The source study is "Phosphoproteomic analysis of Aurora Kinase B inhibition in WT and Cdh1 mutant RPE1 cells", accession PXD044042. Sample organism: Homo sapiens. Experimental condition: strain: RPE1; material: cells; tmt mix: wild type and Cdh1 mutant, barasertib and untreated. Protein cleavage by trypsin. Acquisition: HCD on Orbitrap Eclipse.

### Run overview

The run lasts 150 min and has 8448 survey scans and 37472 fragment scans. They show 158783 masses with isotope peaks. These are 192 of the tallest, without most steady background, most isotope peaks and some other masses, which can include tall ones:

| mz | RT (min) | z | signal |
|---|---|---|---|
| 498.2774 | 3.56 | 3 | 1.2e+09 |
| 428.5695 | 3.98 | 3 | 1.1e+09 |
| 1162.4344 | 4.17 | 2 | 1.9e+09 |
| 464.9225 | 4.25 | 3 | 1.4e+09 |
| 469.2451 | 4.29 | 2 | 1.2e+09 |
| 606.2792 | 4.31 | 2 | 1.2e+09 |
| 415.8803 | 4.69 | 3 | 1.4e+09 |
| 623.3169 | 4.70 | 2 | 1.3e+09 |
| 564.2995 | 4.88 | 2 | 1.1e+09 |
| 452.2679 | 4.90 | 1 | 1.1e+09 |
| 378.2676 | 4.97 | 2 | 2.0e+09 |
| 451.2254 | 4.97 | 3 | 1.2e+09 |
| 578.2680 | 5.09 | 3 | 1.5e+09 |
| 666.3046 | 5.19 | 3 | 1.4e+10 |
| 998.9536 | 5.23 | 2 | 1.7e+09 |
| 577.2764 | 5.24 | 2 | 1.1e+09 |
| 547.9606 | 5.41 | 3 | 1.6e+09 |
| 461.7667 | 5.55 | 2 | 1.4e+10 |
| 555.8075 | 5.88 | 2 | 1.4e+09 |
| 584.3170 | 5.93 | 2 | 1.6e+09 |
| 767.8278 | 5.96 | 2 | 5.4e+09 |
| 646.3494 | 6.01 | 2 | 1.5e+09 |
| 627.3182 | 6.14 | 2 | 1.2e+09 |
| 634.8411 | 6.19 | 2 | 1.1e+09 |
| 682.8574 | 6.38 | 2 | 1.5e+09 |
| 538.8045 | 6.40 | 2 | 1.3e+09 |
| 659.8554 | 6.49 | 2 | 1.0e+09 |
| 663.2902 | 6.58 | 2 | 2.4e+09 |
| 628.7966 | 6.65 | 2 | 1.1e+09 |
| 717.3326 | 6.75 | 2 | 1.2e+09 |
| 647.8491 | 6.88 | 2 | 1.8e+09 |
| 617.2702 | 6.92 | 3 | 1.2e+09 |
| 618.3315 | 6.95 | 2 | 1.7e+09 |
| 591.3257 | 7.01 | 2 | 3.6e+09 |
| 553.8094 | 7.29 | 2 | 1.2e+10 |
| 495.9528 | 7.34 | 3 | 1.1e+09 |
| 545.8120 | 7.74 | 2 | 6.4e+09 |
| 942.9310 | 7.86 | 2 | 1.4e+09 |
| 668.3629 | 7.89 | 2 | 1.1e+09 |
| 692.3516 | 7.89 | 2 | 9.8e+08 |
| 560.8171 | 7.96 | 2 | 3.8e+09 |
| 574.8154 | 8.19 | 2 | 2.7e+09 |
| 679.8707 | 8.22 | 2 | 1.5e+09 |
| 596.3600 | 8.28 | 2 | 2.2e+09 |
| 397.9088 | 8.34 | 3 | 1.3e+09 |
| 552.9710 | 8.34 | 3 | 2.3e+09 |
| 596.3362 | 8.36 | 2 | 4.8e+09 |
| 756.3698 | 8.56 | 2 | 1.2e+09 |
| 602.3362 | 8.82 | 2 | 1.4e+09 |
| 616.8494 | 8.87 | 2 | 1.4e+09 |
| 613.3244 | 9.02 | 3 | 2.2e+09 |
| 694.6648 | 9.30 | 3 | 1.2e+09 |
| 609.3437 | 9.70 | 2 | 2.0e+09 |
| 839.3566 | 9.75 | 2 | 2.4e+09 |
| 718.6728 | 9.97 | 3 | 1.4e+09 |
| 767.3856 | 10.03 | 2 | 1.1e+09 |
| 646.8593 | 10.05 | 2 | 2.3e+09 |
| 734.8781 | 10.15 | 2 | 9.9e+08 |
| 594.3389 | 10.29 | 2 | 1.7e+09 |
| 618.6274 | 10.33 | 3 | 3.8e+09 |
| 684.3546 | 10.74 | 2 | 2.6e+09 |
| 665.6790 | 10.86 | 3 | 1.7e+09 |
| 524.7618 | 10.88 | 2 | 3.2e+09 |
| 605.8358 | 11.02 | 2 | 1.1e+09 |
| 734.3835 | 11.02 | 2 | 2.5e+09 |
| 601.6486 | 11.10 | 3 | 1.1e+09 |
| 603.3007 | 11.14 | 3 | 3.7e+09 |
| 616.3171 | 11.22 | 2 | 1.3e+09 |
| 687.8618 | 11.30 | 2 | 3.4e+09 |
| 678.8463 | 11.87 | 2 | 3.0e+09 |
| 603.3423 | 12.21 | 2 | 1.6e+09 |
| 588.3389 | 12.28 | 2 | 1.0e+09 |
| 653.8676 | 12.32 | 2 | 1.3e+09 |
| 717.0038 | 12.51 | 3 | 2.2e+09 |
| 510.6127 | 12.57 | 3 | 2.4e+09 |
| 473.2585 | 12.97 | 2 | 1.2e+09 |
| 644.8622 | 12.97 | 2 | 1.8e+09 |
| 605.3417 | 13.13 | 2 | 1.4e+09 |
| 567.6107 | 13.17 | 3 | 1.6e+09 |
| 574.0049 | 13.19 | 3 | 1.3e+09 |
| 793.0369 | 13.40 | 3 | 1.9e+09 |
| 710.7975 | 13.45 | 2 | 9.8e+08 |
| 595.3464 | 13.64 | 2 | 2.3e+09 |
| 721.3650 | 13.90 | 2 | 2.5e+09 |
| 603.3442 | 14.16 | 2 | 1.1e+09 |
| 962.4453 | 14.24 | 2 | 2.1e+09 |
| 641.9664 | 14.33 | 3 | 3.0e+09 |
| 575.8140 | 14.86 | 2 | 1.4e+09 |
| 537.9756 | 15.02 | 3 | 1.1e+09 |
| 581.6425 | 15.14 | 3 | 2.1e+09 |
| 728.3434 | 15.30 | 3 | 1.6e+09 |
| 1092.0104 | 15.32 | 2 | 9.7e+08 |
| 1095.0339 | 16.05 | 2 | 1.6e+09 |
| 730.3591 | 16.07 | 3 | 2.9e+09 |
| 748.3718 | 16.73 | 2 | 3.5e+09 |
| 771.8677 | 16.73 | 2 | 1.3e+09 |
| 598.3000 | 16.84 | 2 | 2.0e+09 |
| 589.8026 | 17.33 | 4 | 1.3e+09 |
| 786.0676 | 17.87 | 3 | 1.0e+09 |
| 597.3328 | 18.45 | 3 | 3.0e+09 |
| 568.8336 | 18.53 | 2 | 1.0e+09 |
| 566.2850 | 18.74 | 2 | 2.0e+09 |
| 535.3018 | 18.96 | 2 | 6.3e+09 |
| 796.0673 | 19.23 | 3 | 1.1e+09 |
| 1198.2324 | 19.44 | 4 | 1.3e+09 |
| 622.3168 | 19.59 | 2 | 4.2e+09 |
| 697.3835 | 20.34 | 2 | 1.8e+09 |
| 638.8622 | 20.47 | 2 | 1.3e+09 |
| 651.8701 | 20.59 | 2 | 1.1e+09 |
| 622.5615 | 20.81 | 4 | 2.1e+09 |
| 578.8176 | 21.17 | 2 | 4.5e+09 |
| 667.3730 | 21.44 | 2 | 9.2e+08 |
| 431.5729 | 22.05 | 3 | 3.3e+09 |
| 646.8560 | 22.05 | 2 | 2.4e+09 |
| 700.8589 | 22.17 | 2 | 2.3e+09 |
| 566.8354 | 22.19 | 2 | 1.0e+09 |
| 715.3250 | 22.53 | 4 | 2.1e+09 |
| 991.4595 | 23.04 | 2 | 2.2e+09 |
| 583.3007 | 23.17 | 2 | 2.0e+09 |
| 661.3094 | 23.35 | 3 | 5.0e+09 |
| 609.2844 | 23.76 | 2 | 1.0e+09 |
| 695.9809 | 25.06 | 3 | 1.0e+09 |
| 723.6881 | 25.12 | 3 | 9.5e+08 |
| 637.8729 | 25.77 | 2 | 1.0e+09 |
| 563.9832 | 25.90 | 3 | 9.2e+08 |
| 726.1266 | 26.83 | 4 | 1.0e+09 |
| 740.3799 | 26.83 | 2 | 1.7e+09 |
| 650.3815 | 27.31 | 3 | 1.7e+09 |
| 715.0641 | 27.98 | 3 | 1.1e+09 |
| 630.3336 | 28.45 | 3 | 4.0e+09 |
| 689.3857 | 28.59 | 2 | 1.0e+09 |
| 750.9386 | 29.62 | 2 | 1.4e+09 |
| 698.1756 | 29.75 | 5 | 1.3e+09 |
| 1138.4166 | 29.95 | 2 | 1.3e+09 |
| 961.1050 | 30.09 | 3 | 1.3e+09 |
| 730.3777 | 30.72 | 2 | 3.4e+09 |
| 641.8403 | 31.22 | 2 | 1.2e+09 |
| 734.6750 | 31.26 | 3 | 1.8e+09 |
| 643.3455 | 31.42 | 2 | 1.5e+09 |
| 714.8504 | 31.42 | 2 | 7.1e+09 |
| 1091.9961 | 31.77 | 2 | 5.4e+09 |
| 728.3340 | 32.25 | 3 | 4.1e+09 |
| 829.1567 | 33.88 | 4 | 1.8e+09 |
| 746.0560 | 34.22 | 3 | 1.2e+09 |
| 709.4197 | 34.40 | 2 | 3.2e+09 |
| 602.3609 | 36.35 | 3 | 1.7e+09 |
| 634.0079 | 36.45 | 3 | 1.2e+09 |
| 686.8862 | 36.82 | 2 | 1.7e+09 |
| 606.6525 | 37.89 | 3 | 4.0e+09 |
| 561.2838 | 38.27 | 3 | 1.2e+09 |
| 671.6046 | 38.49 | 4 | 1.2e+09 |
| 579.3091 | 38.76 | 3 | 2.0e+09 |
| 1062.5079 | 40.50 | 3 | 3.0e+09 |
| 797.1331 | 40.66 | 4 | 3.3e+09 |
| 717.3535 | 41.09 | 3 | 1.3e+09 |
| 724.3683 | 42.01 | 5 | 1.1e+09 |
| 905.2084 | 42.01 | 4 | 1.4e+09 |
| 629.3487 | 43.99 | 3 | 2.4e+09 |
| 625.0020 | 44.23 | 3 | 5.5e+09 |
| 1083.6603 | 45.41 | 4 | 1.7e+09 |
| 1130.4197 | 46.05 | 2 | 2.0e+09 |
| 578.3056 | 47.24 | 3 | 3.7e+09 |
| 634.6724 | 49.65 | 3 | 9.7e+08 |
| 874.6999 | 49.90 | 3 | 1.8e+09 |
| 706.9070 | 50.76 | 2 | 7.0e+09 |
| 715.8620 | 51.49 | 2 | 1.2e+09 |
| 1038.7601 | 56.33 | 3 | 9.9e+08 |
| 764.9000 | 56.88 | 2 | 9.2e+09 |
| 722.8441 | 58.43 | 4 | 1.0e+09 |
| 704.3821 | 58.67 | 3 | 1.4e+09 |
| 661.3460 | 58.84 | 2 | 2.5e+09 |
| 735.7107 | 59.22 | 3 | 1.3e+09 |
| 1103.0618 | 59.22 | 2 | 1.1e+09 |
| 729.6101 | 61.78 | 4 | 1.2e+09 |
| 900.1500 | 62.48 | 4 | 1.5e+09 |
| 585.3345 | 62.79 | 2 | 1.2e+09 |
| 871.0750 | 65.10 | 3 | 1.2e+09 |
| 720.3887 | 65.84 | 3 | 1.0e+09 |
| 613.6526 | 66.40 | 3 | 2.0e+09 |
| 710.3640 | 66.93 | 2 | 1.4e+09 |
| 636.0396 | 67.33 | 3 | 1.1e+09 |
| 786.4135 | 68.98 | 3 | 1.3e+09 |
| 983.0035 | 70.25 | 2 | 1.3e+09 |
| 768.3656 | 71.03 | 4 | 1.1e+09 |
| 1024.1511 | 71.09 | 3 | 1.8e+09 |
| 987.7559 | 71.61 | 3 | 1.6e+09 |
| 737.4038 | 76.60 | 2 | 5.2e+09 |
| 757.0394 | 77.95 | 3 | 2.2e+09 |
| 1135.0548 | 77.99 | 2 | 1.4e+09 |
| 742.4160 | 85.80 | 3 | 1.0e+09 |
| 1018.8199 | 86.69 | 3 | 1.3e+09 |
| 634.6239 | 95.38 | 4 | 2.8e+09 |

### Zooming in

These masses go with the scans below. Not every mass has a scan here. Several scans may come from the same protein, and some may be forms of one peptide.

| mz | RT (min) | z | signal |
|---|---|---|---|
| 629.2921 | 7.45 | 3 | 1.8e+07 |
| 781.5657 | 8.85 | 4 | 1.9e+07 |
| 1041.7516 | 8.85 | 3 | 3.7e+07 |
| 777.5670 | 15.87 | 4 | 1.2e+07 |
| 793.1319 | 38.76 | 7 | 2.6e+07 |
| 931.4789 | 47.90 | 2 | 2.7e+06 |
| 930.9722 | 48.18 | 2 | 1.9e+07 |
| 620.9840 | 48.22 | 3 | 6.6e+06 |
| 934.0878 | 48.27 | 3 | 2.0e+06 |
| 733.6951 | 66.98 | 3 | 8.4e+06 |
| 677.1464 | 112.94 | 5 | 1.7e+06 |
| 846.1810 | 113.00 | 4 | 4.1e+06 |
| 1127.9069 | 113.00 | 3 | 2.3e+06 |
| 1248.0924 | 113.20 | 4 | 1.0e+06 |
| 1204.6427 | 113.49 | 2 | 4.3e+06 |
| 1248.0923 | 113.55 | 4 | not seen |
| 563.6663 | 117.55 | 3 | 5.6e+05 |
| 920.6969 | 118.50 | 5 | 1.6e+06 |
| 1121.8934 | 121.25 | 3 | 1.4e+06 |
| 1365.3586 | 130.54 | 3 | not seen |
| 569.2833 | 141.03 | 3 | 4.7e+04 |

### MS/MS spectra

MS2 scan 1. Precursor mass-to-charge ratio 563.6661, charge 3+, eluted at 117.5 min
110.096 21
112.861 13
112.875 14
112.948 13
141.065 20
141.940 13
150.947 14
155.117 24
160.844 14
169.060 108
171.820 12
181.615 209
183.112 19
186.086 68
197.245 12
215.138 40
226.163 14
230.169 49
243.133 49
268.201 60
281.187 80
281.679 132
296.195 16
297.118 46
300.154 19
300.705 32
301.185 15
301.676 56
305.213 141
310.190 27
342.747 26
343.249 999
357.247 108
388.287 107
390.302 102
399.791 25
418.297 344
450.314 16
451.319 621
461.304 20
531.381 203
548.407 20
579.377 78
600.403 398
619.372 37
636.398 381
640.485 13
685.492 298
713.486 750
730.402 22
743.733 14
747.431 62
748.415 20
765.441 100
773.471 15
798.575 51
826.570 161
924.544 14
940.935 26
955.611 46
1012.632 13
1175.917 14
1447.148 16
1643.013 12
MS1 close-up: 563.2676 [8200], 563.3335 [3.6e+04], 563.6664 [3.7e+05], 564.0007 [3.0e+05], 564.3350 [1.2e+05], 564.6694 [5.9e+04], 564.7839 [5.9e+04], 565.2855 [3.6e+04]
Annotated peaks: y1 +K(+304.21) (451.32) | y1(2+) (226.16) | y2 +Q (579.38) | y3 +G (636.40) | y4 +E (765.44) | b1 +(+304.21)-I (418.30) | b2 +L (531.38) | b5 +S(+79.97)LL (924.54) | y2-NH3(2+) (281.68) | y3-NH3 (619.37) | y3-NH3(2+) (310.19) | y4-H2O (747.43) | y4-NH3 (748.42) | b3-H3PO4 (600.40) | b4-H3PO4 (713.49) | b5-H3PO4 (826.57) | b6-H3PO4 (955.61) | b7-H3PO4 (1012.63) | a1 (390.30) | internal GQ (186.09) | internal LE-CO (215.14) | internal LE (243.13) | internal LEG (300.15) | intact tag (305.21)
What it could be:
* (+304.21)-ILS(+79.97)LLEGQK(+304.21) (confidence 0.99)
Source protein: Aldehyde dehydrogenase family 3 member A2 (ALDH3A2, P51648)

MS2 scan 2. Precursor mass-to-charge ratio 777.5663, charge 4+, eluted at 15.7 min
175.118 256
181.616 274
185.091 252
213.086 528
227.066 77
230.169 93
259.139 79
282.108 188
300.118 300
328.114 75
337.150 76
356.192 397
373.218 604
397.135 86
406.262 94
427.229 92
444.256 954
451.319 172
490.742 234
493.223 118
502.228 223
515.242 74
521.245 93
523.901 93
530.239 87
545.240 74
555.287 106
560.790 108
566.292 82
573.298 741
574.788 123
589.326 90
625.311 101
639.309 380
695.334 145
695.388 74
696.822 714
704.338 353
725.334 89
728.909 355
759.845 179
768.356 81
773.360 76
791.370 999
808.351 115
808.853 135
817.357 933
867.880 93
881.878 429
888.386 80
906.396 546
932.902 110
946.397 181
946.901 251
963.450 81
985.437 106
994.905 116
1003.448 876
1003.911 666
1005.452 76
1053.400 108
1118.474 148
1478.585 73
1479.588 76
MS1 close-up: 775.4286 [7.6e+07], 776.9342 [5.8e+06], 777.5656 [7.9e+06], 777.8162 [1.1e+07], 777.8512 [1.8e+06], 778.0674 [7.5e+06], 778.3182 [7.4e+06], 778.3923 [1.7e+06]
Annotated peaks: y1 +R (175.12) | y3 +PT (373.22) | y4 +A (444.26) | y5 +E (573.30) | y6 +M (704.34) | y7 +S (791.37) | y8 +D (906.40) | y9 +P (1003.45) | y9(2+) (502.23) | y10 +D (1118.47) | b1 +(+304.21)-T (406.26) | b2 +C(+57.02) (566.29) | b3 +E (695.33) | b5(2+) +ER (490.74) | b7(2+) +PA (574.79) | b8(2+) +E (639.31) | b9(2+) +D (696.82) | b10(2+) +G (725.33) | y2-NH3 (259.14) | y3-NH3 (356.19) | y4-NH3 (427.23) | y5-H2O (555.29) | y7-H2O (773.36) | y8-H2O (888.39) | y9-H2O (985.44) | y9-H2O(2+) (493.22) | b5-NH3 (963.45) | b11-H3PO4(2+) (759.85) | b12-H3PO4(2+) (817.36) | b13-H3PO4(2+) (881.88) | b14-H3PO4(2+) (946.40) | b15-H3PO4(2+) (1003.91) | internal DP-CO (185.09) | internal DP (213.09) | internal PDS-H2O (282.11) | internal PDS (300.12) | internal DPD (328.11) | b14-H3PO4(2+) iso1 (946.90)
What it could be:
* (+304.21)-TC(+57.02)EERPAEDGS(+79.97)DEEDPDSMEAPTR (confidence 0.99)
Source protein: WD repeat-containing protein 55 (WDR55, Q9H6Y2)

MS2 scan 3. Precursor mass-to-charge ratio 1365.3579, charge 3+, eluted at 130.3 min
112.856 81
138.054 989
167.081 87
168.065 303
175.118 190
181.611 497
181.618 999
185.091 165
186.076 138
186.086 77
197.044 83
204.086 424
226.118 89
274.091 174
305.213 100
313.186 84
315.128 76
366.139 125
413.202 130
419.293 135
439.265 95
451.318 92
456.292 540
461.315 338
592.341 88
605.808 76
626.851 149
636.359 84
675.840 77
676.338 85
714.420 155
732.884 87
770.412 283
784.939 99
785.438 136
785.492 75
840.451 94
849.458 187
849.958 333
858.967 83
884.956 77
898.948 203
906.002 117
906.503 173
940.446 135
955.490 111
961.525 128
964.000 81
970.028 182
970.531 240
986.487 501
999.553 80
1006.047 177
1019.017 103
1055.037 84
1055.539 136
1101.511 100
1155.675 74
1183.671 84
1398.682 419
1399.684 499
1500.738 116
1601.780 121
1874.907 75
Annotated peaks: y1 +R (175.12) | y4 +PAL (456.29) | y7 +GQE (770.41) | y9 +SE (986.49) | y10 +D (1101.51) | y13 +PSL (1398.68) | b1 +(+304.21)-R (461.32) | b8(2+) (605.81) | b16(2+) (1019.02) | y4-NH3 (439.27) | b4-H3PO4 (714.42) | b7-H3PO4 (999.55) | b9-H3PO4 (1183.67) | b9-H3PO4(2+) (592.34) | b10-H2O(2+) (675.84) | b13-H3PO4(2+) (784.94) | b14-H3PO4(2+) (849.46) | b15-H3PO4(2+) (906.00) | b16-H3PO4(2+) (970.03) | internal LQA (313.19) | internal GQE (315.13) | internal PSLD (413.20) | intact tag (305.21) | b10-H2O(2+) iso1 (676.34) | b13-H3PO4(2+) iso1 (785.44) | b14-H3PO4(2+) iso1 (849.96) | b15-H3PO4(2+) iso1 (906.50) | b16-H3PO4(2+) iso1 (970.53) | y13 iso1 (1399.68)
What it could be:
* (+304.21)-RPSS(+79.97)VGELASLGQELQAITTATTPSLDSEGQEPALR (confidence 0.55)
* (+304.21)-RPS(+79.97)SVGELASLGQELQAITTATTPSLDSEGQEPALR (confidence 0.35)
Same sequence; the site is what is uncertain.
Source protein: WD repeat-containing protein 62 (WDR62, O43379)

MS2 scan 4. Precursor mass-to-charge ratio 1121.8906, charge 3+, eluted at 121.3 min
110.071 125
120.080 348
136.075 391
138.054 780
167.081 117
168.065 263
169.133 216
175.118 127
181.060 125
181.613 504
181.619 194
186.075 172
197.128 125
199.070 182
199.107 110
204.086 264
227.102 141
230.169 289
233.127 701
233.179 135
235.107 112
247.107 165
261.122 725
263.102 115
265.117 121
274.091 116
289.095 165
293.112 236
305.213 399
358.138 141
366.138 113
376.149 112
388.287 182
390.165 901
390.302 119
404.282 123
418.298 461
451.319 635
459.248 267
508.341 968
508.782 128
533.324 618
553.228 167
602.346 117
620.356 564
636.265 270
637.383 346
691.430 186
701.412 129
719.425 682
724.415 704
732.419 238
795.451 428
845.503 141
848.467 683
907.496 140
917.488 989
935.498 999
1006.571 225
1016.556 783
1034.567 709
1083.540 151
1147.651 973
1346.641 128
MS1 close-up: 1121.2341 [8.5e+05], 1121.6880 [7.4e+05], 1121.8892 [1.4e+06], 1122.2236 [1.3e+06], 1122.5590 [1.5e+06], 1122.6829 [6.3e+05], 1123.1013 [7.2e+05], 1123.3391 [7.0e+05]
Annotated peaks: y1 +K(+304.21) (451.32) | y2 +G (508.34) | y3 +E (637.38) | y4 +S (724.42) | y5 +A (795.45) | y7 +C(+57.02)Q (1083.54) | b1 +(+304.21)-L (418.30) | b2 +D (533.32) | b3 +S (620.36) | b4 +V (719.43) | b5 +E (848.47) | b6 +S (935.50) | b7 +V (1034.57) | b8 +L (1147.65) | b3-H2O (602.35) | b4-H2O (701.41) | b6-H2O (917.49) | b7-H2O (1016.56) | a1 (390.30) | a4 (691.43) | a7 (1006.57) | internal PY-CO (233.13) | internal FD-CO (235.11) | internal YT-H2O (247.11) | internal PY (261.12) | internal FD (263.10) | internal YT (265.12) | internal C(+57.02)Q (289.10) | internal YE (293.11) | internal PYE (390.17) | internal PYEY (553.23) | imm(F) (120.08) | imm(Y) (136.08) | intact tag (305.21)
What it could be:
* (+304.21)-LDSVESVLPYEYTAFDFC(+57.02)QASEGK(+304.21) (confidence 0.99)
Source protein: Transmembrane 9 superfamily member 2 (TM9SF2, Q99805)

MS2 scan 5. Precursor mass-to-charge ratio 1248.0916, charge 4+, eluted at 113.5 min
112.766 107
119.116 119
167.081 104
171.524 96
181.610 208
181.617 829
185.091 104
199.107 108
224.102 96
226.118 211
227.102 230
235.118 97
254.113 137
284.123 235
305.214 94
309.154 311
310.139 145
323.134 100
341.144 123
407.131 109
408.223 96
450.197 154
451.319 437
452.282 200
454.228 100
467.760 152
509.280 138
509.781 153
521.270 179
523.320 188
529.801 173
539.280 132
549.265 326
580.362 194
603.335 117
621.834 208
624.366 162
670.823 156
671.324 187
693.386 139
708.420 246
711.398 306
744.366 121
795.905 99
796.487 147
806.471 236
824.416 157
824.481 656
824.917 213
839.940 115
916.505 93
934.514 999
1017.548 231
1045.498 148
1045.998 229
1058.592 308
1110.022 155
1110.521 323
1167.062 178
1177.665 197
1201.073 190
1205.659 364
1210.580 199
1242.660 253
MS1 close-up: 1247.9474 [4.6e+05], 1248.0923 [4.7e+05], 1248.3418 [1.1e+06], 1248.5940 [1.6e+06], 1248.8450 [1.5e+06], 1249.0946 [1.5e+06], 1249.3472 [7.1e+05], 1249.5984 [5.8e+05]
Annotated peaks: y1 +K(+304.21) (451.32) | y2 +E (580.36) | y3 +Q (708.42) | y5 +PE (934.51) | y5(2+) (467.76) | y8(2+) +PQT(+79.97) (670.82) | b1 +(+304.21)-F (452.28) | b2 +A (523.32) | b3 +T (624.37) | b4 +S (711.40) | b5 +L (824.48) | b7 +PH (1058.59) | b7(2+) (529.80) | b8 +F (1205.66) | b8(2+) (603.34) | b12(2+) (795.91) | b13(2+) +G (824.42) | b17(2+) (1045.50) | b18(2+) +E (1110.02) | y5-H2O (916.51) | y6-H3PO4 (1017.55) | y6-H3PO4(2+) (509.28) | y6-H2O(2+) (549.27) | y8-H3PO4 (1242.66) | y8-H3PO4(2+) (621.83) | b4-H2O (693.39) | b5-H2O (806.47) | b20-H3PO4(2+) (1201.07) | a5 (796.49) | a8 (1177.67) | internal PS-H2O (167.08) | internal PS (185.09) | internal PT (199.11) | internal PQ (226.12) | internal PE (227.10) | internal PH (235.12) | internal PEG (284.12) | internal PQT(+79.97) (407.13) | intact tag (305.21) | y6-H3PO4(2+) iso1 (509.78) | y8(2+) iso1 (671.32) | b13(2+) iso1 (824.92) | b17(2+) iso1 (1046.00) | b18(2+) iso1 (1110.52)
What it could be:
* (+304.21)-FATSLPHFPGC(+57.02)AGPTEDELS(+79.97)LPEGPSVPSSSLPQT(+79.97)PEQEK(+304.21) (confidence 0.30)
* (+304.21)-FATSLPHFPGC(+57.02)AGPTEDELSLPEGPSVPS(+79.97)SSLPQT(+79.97)PEQEK(+304.21) (confidence 0.15)
* (+304.21)-FATSLPHFPGC(+57.02)AGPTEDELSLPEGPSVPSS(+79.97)SLPQT(+79.97)PEQEK(+304.21) (confidence 0.15)
* (+304.21)-FATSLPHFPGC(+57.02)AGPTEDELSLPEGPS(+79.97)VPSSSLPQT(+79.97)PEQEK(+304.21) (confidence 0.15)
Same sequence; the site is what is uncertain.
Source protein: WD repeat-containing protein 62 (WDR62, O43379), if the peptide is right

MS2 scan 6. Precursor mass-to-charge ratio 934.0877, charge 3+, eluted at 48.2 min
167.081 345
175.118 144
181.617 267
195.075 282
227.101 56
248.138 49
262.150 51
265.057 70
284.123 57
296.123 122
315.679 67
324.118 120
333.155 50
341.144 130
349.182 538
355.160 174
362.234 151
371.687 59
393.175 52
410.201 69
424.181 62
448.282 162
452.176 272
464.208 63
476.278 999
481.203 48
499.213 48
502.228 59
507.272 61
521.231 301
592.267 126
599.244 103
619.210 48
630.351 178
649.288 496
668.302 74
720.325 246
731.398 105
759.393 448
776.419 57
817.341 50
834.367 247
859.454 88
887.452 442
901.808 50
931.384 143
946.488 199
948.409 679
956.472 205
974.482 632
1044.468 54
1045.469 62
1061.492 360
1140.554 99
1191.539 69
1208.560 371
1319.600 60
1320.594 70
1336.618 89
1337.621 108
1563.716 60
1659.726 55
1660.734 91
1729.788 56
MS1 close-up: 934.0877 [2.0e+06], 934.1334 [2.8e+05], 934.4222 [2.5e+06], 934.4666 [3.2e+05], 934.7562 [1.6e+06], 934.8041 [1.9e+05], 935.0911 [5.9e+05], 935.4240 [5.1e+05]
Annotated peaks: y1 +R (175.12) | y2 +S (262.15) | y3 +S (349.18) | y4 +D (464.21) | y5 +G (521.23) | y6 +A (592.27) | y7 +G (649.29) | y8 +A (720.33) | y9 +N (834.37) | y10 +N (948.41) | y11 +I (1061.49) | y12 +F (1208.56) | y13 +Q (1336.62) | b1 +(+304.21)-G (362.23) | b2 +N (476.28) | b4 +PG (630.35) | b5 +E (759.39) | b6 +Q (887.45) | b7 +S (974.48) | y9-NH3 (817.34) | y10-NH3 (931.38) | y11-NH3 (1044.47) | y12-NH3 (1191.54) | y13-NH3 (1319.60) | b7-H2O (956.47) | b9-H3PO4 (1140.55) | a2 (448.28) | a5 (731.40) | a6 (859.45) | a7 (946.49) | internal PE (227.10) | internal PS(+79.97) (265.06) | internal PGE (284.12) | internal PEQ (355.16) | internal PGEQS (499.21) | internal PEQF (502.23) | internal PS(+79.97)PEQ (619.21) | y11-NH3 iso1 (1045.47) | y13-NH3 iso1 (1320.59) | y13 iso1 (1337.62)
What it could be:
* (+304.21)-GNPGEQSPS(+79.97)PEQFINNAGAGDSSR (confidence 0.95)
Source protein: Centrosomal protein of 41 kDa (CEP41, Q9BYV8)

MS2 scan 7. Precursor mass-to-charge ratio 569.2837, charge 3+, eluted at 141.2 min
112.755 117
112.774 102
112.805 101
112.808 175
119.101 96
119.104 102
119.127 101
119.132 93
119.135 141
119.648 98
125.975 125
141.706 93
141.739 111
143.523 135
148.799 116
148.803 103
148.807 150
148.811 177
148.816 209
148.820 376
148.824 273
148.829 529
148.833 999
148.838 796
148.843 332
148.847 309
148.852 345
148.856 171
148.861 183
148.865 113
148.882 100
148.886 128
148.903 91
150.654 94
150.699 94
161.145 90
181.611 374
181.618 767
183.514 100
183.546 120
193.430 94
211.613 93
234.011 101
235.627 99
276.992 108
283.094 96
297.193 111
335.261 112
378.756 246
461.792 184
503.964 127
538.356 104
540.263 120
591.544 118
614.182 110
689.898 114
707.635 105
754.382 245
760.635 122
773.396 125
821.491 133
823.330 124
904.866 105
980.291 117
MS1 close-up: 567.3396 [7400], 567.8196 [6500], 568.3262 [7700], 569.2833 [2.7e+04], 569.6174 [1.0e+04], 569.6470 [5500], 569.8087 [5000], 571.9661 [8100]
Annotated peaks: none
What it could be: no confident match

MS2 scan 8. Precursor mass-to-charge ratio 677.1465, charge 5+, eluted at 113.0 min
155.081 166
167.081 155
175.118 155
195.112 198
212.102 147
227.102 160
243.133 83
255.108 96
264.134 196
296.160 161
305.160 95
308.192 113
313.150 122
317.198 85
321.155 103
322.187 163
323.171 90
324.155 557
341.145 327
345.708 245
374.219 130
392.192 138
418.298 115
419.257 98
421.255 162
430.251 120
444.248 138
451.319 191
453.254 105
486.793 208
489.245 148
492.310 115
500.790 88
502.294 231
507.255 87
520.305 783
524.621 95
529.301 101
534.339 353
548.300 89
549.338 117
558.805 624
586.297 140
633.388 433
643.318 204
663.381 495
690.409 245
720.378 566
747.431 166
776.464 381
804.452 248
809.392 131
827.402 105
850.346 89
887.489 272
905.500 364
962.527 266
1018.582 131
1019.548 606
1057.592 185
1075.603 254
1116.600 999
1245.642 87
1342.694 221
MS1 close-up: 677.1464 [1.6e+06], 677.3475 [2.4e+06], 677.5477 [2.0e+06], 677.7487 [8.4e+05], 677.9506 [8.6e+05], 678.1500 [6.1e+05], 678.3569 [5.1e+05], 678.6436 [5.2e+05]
Annotated peaks: y1 +R (175.12) | y2 +F (322.19) | y3 +V (421.26) | y4 +L (534.34) | y5 +E (663.38) | y6 +I (776.46) | y7 +E (905.50) | y7(2+) (453.25) | y8 +G (962.53) | y9 +G (1019.55) | y10 +P (1116.60) | y10(2+) (558.81) | y11 +E (1245.64) | y12 +P (1342.69) | y13(2+) +P (720.38) | b2 +(+304.21)-GG (419.26) | b3 +T (520.31) | b4 +L (633.39) | b5 +G (690.41) | b6 +G (747.43) | b7 +G (804.45) | y2-NH3 (305.16) | y7-H2O(2+) (444.25) | b3-H2O (502.29) | b8-H3PO4 (887.49) | b10-H3PO4 (1057.59) | a3 (492.31) | internal GP (155.08) | internal PP (195.11) | internal PGG (212.10) | internal PE (227.10) | internal EI (243.13) | internal GAPS (313.15) | internal PPGA (323.17) | internal PPE (324.16) | internal EPGG (341.15) | internal PSPPGA (507.26)
What it could be:
* (+304.21)-GGTLGGGT(+79.97)LGPPSPPGAPSPPEPGGEIELVFR (confidence 0.85)
* (+304.21)-GGTLGGGTLGPPS(+79.97)PPGAPSPPEPGGEIELVFR (confidence 0.05)
Same sequence; the site is what is uncertain.
Source protein: E3 ubiquitin-protein ligase RING1 (RING1, Q06587)

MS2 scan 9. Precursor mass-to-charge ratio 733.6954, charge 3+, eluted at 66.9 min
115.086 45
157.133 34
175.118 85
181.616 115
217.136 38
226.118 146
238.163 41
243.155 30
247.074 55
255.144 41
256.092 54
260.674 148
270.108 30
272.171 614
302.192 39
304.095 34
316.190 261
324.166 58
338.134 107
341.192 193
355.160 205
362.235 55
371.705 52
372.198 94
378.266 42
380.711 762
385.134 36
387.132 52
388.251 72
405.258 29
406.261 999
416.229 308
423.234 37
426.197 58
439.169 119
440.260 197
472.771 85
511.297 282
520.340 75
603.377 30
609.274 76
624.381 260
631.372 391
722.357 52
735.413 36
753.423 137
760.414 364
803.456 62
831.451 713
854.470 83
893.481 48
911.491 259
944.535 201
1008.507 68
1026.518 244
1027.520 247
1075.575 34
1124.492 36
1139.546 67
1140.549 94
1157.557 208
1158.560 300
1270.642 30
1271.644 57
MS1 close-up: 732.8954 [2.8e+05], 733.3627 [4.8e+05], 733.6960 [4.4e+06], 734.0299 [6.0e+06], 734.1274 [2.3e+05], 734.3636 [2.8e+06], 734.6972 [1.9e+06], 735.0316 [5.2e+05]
Annotated peaks: y1 +R (175.12) | y2 +P (272.17) | y3 +S(+79.97) (439.17) | y5 +AV (609.27) | y6 +I (722.36) | y10 (1124.49) | b1 +(+304.21)-T (406.26) | b3 +PQ (631.37) | b4 +E (760.41) | b5 +A (831.45) | b6 +I (944.54) | b7 +M (1075.58) | y2-NH3 (255.14) | y3-H3PO4 (341.19) | y4-H3PO4 (440.26) | y5-H3PO4 (511.30) | y6-H3PO4 (624.38) | y7-H3PO4 (753.42) | y8-H3PO4 (854.47) | y9-H3PO4 (911.49) | y10-H3PO4 (1026.52) | y11-H3PO4 (1157.56) | y12-H3PO4 (1270.64) | a1 (378.27) | a3 (603.38) | a5 (803.46) | internal PQ (226.12) | internal MD (247.07) | internal MDG (304.10) | internal PQE (355.16) | internal PQEA (426.20) | y10-H3PO4 iso1 (1027.52)
What it could be:
* (+304.21)-TPQEAIMDGTEIAVS(+79.97)PR (confidence 0.99)
Source protein: E3 ubiquitin-protein ligase RING1 (RING1, Q06587)

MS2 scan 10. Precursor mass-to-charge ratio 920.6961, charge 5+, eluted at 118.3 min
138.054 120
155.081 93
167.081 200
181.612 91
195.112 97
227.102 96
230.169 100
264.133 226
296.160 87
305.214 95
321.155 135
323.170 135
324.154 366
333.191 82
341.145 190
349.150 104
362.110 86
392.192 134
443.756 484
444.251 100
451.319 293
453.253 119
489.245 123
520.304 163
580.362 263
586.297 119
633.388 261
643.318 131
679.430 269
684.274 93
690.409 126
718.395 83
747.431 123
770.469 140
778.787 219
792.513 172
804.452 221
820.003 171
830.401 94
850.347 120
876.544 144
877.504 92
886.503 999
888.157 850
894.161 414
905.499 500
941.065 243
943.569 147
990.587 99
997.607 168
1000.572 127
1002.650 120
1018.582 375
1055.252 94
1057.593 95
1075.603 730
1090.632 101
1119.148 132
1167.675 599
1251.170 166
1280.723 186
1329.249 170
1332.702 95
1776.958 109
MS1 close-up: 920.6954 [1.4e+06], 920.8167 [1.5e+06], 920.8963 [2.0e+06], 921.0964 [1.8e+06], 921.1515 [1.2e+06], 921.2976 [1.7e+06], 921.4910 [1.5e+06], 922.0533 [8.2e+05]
Against scan 8, this peptide measures about 1217.75 Da heavier. The peaks in common include scan 8's b3, b4, b5, b6 and b7. Moved by the same mass, divided by the ion's charge: scan 8's y10(2+) to 1167.68 (y18(2+) here), y13(2+) to 1329.25 (y21(2+) here).
Annotated peaks: y1 +K(+304.21) (451.32) | y2 +E (580.36) | y3 +V (679.43) | y4 +L (792.51) | y6 +PL (1002.65) | y10(2+) (770.47) | y11(2+) +V (820.00) | y12(2+) +L (876.54) | y13(2+) +E (941.07) | y14(2+) +I (997.61) | y16(2+) +GE (1090.63) | y17(2+) +G (1119.15) | y18(2+) +P (1167.68) | y18(3+) (778.79) | y20(2+) +PE (1280.72) | y21(2+) +P (1329.25) | y21(3+) (886.50) | y27(3+) (1055.25) | b3 +(+304.21)-GGT (520.30) | b4 +L (633.39) | b5 +G (690.41) | b6 +G (747.43) | b7 +G (804.45) | b8 +T (905.50) | b9 +L (1018.58) | b10 +G (1075.60) | b9-H2O (1000.57) | b10-H2O (1057.59) | a8 (877.50) | a9 (990.59) | internal GP (155.08) | internal PP (195.11) | internal PE (227.10) | internal PPGA (323.17) | internal PPE (324.15) | internal EPGG (341.15) | internal PPS(+79.97) (362.11) | intact tag (305.21)
What it could be:
* (+304.21)-GGTLGGGTLGPPS(+79.97)PPGAPSPPEPGGEIELVFRPHPLLVEK(+304.21) (confidence 0.75)
* (+304.21)-GGTLGGGTLGPPSPPGAPS(+79.97)PPEPGGEIELVFRPHPLLVEK(+304.21) (confidence 0.20)
Same sequence; the site is what is uncertain.
Source protein: E3 ubiquitin-protein ligase RING1 (RING1, Q06587)

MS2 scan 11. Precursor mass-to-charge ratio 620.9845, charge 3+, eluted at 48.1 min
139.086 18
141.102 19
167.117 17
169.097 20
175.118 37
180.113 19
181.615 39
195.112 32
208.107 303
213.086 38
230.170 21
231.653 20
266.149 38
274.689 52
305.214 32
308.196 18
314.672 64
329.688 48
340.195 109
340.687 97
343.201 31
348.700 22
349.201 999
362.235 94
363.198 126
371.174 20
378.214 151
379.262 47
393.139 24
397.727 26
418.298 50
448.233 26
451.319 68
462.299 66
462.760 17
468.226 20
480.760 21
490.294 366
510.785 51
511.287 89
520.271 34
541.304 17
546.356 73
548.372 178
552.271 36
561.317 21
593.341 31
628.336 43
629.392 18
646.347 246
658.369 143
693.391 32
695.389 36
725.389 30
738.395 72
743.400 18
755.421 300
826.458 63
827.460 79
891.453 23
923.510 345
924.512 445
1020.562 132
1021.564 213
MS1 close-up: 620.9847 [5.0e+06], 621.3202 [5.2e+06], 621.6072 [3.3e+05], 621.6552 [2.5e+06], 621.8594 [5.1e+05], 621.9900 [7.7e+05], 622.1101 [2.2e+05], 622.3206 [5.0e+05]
Annotated peaks: y1 +R (175.12) | y3 +C(+57.02)L (448.23) | y4 +I (561.32) | y5 +P (658.37) | y5(2+) (329.69) | y6 +P (755.42) | y6(2+) (378.21) | y7 +A (826.46) | y8 +P (923.51) | y9 +P (1020.56) | y9(2+) (510.79) | b1 +(+304.21)-G (362.24) | b2 +Q (490.29) | y6-NH3 (738.40) | b4-H3PO4 (646.35) | b5-H3PO4 (743.40) | a2 (462.30) | internal PPA (266.15) | internal PPI (308.20) | internal PIC(+57.02) (371.17) | internal PPIC(+57.02) (468.23) | intact tag (305.21)
What it could be:
* (+304.21)-GQSS(+79.97)PPPAPPIC(+57.02)LR (confidence 0.85)
* (+304.21)-GQS(+79.97)SPPPAPPIC(+57.02)LR (confidence 0.15)
Same sequence; the site is what is uncertain.
Source protein: WD repeat-containing protein 62 (WDR62, O43379)

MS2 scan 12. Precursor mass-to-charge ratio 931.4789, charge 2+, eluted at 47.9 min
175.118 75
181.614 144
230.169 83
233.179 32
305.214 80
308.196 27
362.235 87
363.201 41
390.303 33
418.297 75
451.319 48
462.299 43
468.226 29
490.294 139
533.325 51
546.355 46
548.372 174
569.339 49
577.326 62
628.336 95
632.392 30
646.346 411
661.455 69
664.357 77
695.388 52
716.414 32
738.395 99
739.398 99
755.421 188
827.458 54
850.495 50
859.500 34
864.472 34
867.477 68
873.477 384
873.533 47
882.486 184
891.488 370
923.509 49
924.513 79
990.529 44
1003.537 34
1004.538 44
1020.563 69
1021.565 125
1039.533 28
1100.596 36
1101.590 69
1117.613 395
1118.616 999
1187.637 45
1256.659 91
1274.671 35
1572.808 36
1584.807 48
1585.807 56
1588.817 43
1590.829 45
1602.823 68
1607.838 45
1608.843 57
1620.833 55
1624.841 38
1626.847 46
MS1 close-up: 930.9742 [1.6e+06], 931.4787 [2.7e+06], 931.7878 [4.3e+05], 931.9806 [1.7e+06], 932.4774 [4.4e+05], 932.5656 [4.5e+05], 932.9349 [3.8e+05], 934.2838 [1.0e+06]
Annotated peaks: y1 +R (175.12) | y6 (755.42) | y8 +PA (923.51) | y9 +P (1020.56) | y10 +P (1117.61) | b1 +(+304.21)-G (362.24) | b2 +Q (490.29) | b3 +S (577.33) | y6-NH3 (738.40) | y9-NH3 (1003.54) | y10-NH3 (1100.60) | b4-H3PO4 (646.35) | a2 (462.30) | internal PPI (308.20) | internal PPPA (363.20) | internal PPIC(+57.02) (468.23) | intact tag (305.21) | y6-NH3 iso1 (739.40) | y8 iso1 (924.51) | y9-NH3 iso1 (1004.54) | y9 iso1 (1021.57) | y10-NH3 iso1 (1101.59) | y10 iso1 (1118.62)
What it could be:
* (+304.21)-GQSS(+79.97)PPPAPPIC(+57.02)LR with an M+1 precursor (confidence 0.85)
Source protein: WD repeat-containing protein 62 (WDR62, O43379)

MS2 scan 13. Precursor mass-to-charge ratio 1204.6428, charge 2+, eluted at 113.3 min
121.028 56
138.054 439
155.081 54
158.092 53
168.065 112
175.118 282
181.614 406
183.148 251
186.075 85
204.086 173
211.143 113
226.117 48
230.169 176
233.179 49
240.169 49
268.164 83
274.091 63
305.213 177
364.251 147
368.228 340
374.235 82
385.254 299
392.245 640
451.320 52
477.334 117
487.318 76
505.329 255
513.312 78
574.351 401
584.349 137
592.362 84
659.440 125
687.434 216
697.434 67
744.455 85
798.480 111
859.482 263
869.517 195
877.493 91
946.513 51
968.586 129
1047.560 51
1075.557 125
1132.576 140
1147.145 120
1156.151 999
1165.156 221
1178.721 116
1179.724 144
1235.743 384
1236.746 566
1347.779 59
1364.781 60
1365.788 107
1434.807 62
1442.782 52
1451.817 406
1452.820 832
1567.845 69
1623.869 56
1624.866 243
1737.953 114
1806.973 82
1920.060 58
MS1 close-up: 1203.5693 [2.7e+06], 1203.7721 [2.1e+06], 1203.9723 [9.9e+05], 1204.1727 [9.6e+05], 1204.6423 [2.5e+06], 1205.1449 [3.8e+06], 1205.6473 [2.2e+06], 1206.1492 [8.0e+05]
Annotated peaks: y1 +R (175.12) | y3 +PL (385.25) | y4 +Q (513.31) | y5 +A (584.35) | y6 +L (697.43) | y7 +T (798.48) | y8 +A (869.52) | y9 +V (968.59) | y11 +PI (1178.72) | y12 +G (1235.74) | y13 +E (1364.78) | y14 +S (1451.82) | y16 +GD (1623.87) | b1 +(+304.21)-S (392.25) | b2 +I (505.33) | y1-NH3 (158.09) | y3-NH3 (368.23) | b2-H2O (487.32) | b3-H3PO4 (574.35) | b4-H3PO4 (687.43) | b5-H3PO4 (744.46) | b6-H3PO4 (859.48) | b7-H3PO4 (946.51) | b8-H3PO4 (1075.56) | b9-H3PO4 (1132.58) | a1 (364.25) | a2 (477.33) | internal GP (155.08) | internal PI-CO (183.15) | internal PI (211.14) | internal QP (226.12) | internal GPI (268.16) | intact tag (305.21) | y11 iso1 (1179.72) | y12 iso1 (1236.75)
What it could be:
* (+304.21)-SIS(+79.97)LGDSEGPIVATLAQPLR (confidence 0.99)
Source protein: WD repeat-containing protein 62 (WDR62, O43379)

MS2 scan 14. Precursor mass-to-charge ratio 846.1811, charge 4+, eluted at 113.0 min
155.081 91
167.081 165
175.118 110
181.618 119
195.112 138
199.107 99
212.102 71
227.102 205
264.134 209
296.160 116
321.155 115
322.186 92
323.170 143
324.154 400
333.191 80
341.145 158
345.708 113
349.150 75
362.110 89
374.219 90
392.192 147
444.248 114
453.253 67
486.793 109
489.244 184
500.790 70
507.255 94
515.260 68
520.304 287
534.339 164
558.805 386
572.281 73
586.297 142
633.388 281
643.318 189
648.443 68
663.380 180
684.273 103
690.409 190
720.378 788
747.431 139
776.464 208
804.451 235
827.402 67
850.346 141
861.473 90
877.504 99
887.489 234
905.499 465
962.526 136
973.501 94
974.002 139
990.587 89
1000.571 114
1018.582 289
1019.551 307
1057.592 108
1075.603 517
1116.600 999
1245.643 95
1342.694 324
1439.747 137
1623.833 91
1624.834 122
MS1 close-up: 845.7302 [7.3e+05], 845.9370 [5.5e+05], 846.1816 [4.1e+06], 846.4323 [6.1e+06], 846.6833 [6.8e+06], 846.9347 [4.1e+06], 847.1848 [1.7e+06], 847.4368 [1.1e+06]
The same neutral mass as scan 8, in a different charge state and at about the same time. A modification may sit on another residue here, which would move the fragments between the two sites. Recurring here: that scan's y7(2+), y8, y9, y10, y10(2+), y11, y12 and y13(2+).
Annotated peaks: y1 +R (175.12) | y2 +F (322.19) | y4 +LV (534.34) | y5 +E (663.38) | y6 +I (776.46) | y7(2+) +E (453.25) | y8 +G (962.53) | y9 +G (1019.55) | y10 +P (1116.60) | y10(2+) (558.81) | y11 +E (1245.64) | y12 +P (1342.69) | y13 +P (1439.75) | y13(2+) (720.38) | y15 +PS (1623.83) | y19(2+) (973.50) | b3 +(+304.21)-GGT (520.30) | b4 +L (633.39) | b5 +G (690.41) | b6 +G (747.43) | b7 +G (804.45) | b8 +T (905.50) | b9 +L (1018.58) | b10 +G (1075.60) | y7-H2O(2+) (444.25) | b8-H2O (887.49) | b9-H2O (1000.57) | b10-H2O (1057.59) | a8 (877.50) | a9 (990.59) | internal GP (155.08) | internal PP (195.11) | internal PE-CO (199.11) | internal PGG (212.10) | internal PE (227.10) | internal PPGA (323.17) | internal PPE (324.15) | internal EPGG (341.15) | internal PPS(+79.97) (362.11) | internal PPGAPS (507.26) | y19(2+) iso1 (974.00) | y15 iso1 (1624.83)
What it could be:
* (+304.21)-GGTLGGGTLGPPS(+79.97)PPGAPSPPEPGGEIELVFR (confidence 0.80)
* (+304.21)-GGTLGGGT(+79.97)LGPPSPPGAPSPPEPGGEIELVFR (confidence 0.20)
Same sequence; the site is what is uncertain.
Source protein: E3 ubiquitin-protein ligase RING1 (RING1, Q06587)

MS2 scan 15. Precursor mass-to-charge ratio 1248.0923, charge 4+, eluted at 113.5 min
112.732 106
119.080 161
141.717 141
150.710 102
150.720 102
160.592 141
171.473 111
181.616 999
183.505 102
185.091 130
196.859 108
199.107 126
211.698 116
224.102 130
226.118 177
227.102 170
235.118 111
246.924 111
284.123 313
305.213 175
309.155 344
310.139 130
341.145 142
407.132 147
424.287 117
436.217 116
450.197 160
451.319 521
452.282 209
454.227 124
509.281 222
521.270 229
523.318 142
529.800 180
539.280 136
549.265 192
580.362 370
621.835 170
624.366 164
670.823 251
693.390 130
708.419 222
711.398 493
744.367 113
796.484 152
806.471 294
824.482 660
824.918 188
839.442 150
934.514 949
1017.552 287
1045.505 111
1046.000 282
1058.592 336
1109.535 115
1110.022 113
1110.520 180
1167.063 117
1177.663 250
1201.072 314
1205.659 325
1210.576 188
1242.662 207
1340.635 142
Annotated peaks: y1 +K(+304.21) (451.32) | y2 +E (580.36) | y3 +Q (708.42) | y5 +PE (934.51) | y8 +PQT(+79.97) (1340.64) | y8(2+) (670.82) | b1 +(+304.21)-F (452.28) | b2 +A (523.32) | b3 +T (624.37) | b4 +S (711.40) | b5 +L (824.48) | b7 +PH (1058.59) | b7(2+) (529.80) | b8 +F (1205.66) | b17(2+) (1045.51) | b18(2+) +E (1110.02) | y6-H3PO4 (1017.55) | y6-H3PO4(2+) (509.28) | y6-H2O(2+) (549.27) | y8-H3PO4 (1242.66) | y8-H3PO4(2+) (621.84) | b4-H2O (693.39) | b5-H2O (806.47) | b20-H3PO4(2+) (1201.07) | a1 (424.29) | a5 (796.48) | a8 (1177.66) | internal PS (185.09) | internal PT (199.11) | internal PQ (226.12) | internal PE (227.10) | internal PH (235.12) | internal PEG (284.12) | internal PQT(+79.97) (407.13) | intact tag (305.21) | b18(2+) iso1 (1110.52)
What it could be:
* (+304.21)-FATSLPHFPGC(+57.02)AGPTEDELS(+79.97)LPEGPSVPSSSLPQT(+79.97)PEQEK(+304.21) (confidence 0.35)
* (+304.21)-FATSLPHFPGC(+57.02)AGPTEDELSLPEGPSVPS(+79.97)SSLPQT(+79.97)PEQEK(+304.21) (confidence 0.15)
* (+304.21)-FATSLPHFPGC(+57.02)AGPTEDELSLPEGPS(+79.97)VPSSSLPQT(+79.97)PEQEK(+304.21) (confidence 0.15)
* (+304.21)-FATSLPHFPGC(+57.02)AGPTEDELSLPEGPSVPSS(+79.97)SLPQT(+79.97)PEQEK(+304.21) (confidence 0.15)
Same sequence; the site is what is uncertain.
Source protein: WD repeat-containing protein 62 (WDR62, O43379), if the peptide is right

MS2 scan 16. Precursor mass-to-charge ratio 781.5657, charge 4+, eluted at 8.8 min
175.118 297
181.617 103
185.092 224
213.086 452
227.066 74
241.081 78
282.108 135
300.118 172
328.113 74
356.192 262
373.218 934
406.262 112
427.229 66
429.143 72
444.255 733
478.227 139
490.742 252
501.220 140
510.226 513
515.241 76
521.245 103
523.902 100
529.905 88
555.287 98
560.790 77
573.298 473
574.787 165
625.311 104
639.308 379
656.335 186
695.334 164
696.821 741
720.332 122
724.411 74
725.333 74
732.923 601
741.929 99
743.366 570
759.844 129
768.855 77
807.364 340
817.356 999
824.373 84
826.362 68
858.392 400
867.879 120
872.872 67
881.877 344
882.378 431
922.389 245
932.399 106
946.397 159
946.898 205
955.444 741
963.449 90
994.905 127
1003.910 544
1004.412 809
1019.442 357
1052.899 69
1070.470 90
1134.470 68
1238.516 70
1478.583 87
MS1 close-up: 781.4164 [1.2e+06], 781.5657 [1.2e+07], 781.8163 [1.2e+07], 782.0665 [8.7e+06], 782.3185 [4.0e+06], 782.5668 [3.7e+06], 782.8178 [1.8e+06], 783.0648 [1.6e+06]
Compared with scan 2, this peptide measures about 16.00 Da heavier. Shared peaks include that scan's b7(2+), b8(2+), b9(2+), b10(2+), y1, y3, y4 and y5. Shifted by that mass, divided by the ion's charge: scan 2's y6 to 720.33, y7 to 807.36, y8 to 922.39, y9 to 1019.44, y9(2+) to 510.23.
Annotated peaks: y1 +R (175.12) | y3 +PT (373.22) | y4 +A (444.26) | y5 +E (573.30) | y6 +M(+15.99) (720.33) | y7 +S (807.36) | y8 +D (922.39) | y9 +P (1019.44) | y9(2+) (510.23) | y10 +D (1134.47) | b1 +(+304.21)-T (406.26) | b3 +C(+57.02)E (695.33) | b4 +E (824.37) | b5(2+) +R (490.74) | b7(2+) +PA (574.79) | b8(2+) +E (639.31) | b9(2+) +D (696.82) | b10(2+) +G (725.33) | b15(2+) (1052.90) | y3-NH3 (356.19) | y4-NH3 (427.23) | y5-H2O (555.29) | y6-CH4SO (656.34) | y7-CH4SO (743.37) | y8-CH4SO (858.39) | y9-CH4SO (955.44) | y9-CH4SO(2+) (478.23) | y9-H2O(2+) (501.22) | y10-CH4SO (1070.47) | b5-NH3 (963.45) | b11-H3PO4(2+) (759.84) | b12-H3PO4(2+) (817.36) | b13-H3PO4(2+) (881.88) | b14-H3PO4(2+) (946.40) | b15-H3PO4(2+) (1003.91) | internal DP-CO (185.09) | internal DP (213.09) | internal PDS-H2O (282.11) | internal PDS (300.12) | internal DPD (328.11) | b13-H3PO4(2+) iso1 (882.38) | b14-H3PO4(2+) iso1 (946.90) | b15-H3PO4(2+) iso1 (1004.41)
What it could be:
* (+304.21)-TC(+57.02)EERPAEDGS(+79.97)DEEDPDSM(+15.99)EAPTR (confidence 0.99)
Source protein: WD repeat-containing protein 55 (WDR55, Q9H6Y2)

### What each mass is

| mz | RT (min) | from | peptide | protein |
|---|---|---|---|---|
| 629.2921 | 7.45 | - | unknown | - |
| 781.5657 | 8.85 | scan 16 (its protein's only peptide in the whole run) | (+304.21)-TC(+57.02)EERPAEDGS(+79.97)DEEDPDSM(+15.99)EAPTR | WDR55 (rests on one peptide) |
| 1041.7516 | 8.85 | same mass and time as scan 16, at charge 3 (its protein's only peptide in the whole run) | (+304.21)-TC(+57.02)EERPAEDGS(+79.97)DEEDPDSM(+15.99)EAPTR | WDR55 (rests on one peptide) |
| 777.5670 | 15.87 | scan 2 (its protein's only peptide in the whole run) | (+304.21)-TC(+57.02)EERPAEDGS(+79.97)DEEDPDSMEAPTR | WDR55 (rests on one peptide) |
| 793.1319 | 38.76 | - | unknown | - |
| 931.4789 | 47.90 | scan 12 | (+304.21)-GQSS(+79.97)PPPAPPIC(+57.02)LR with an M+1 precursor | WDR62 |
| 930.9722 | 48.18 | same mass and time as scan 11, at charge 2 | (+304.21)-GQSS(+79.97)PPPAPPIC(+57.02)LR (site uncertain) | WDR62 |
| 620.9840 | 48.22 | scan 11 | (+304.21)-GQSS(+79.97)PPPAPPIC(+57.02)LR (site uncertain) | WDR62 |
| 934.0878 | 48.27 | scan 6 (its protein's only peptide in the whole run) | (+304.21)-GNPGEQSPS(+79.97)PEQFINNAGAGDSSR | CEP41 (rests on one peptide) |
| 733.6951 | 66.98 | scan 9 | (+304.21)-TPQEAIMDGTEIAVS(+79.97)PR | RING1 |
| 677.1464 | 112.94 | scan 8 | (+304.21)-GGTLGGGT(+79.97)LGPPSPPGAPSPPEPGGEIELVFR (site uncertain) | RING1 |
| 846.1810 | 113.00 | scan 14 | (+304.21)-GGTLGGGTLGPPS(+79.97)PPGAPSPPEPGGEIELVFR (site uncertain) | RING1 |
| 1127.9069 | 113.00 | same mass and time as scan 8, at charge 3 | (+304.21)-GGTLGGGT(+79.97)LGPPSPPGAPSPPEPGGEIELVFR (site uncertain) | RING1 |
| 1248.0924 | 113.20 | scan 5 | (+304.21)-FATSLPHFPGC(+57.02)AGPTEDELS(+79.97)LPEGPSVPSSSLPQT(+79.97)PEQEK(+304.21) (only a guess) | WDR62, if the peptide is right |
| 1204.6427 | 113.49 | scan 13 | (+304.21)-SIS(+79.97)LGDSEGPIVATLAQPLR | WDR62 |
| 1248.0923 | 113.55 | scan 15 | (+304.21)-FATSLPHFPGC(+57.02)AGPTEDELS(+79.97)LPEGPSVPSSSLPQT(+79.97)PEQEK(+304.21) (only a guess) | WDR62, if the peptide is right |
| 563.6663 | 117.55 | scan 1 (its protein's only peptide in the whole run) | (+304.21)-ILS(+79.97)LLEGQK(+304.21) | ALDH3A2 (rests on one peptide) |
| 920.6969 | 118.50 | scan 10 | (+304.21)-GGTLGGGTLGPPS(+79.97)PPGAPSPPEPGGEIELVFRPHPLLVEK(+304.21) (site uncertain) | RING1 |
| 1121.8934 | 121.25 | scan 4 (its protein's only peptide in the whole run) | (+304.21)-LDSVESVLPYEYTAFDFC(+57.02)QASEGK(+304.21) | TM9SF2 (rests on one peptide) |
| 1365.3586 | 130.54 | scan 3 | (+304.21)-RPSS(+79.97)VGELASLGQELQAITTATTPSLDSEGQEPALR (site uncertain) | WDR62 |
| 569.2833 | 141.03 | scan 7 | unknown | - |

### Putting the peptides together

- Scans 3, 11, 12 and 13: 3 peptides of WD repeat-containing protein 62 (WDR62, O43379). These scans cover residues 30-43 and 1226-1281 of its 1518 residues. Scans 5 and 15 may belong here too.
- Scans 8, 9, 10 and 14: 3 peptides of E3 ubiquitin-protein ligase RING1 (RING1, Q06587). These scans cover residues 24-40 and 236-275 of its 406 residues.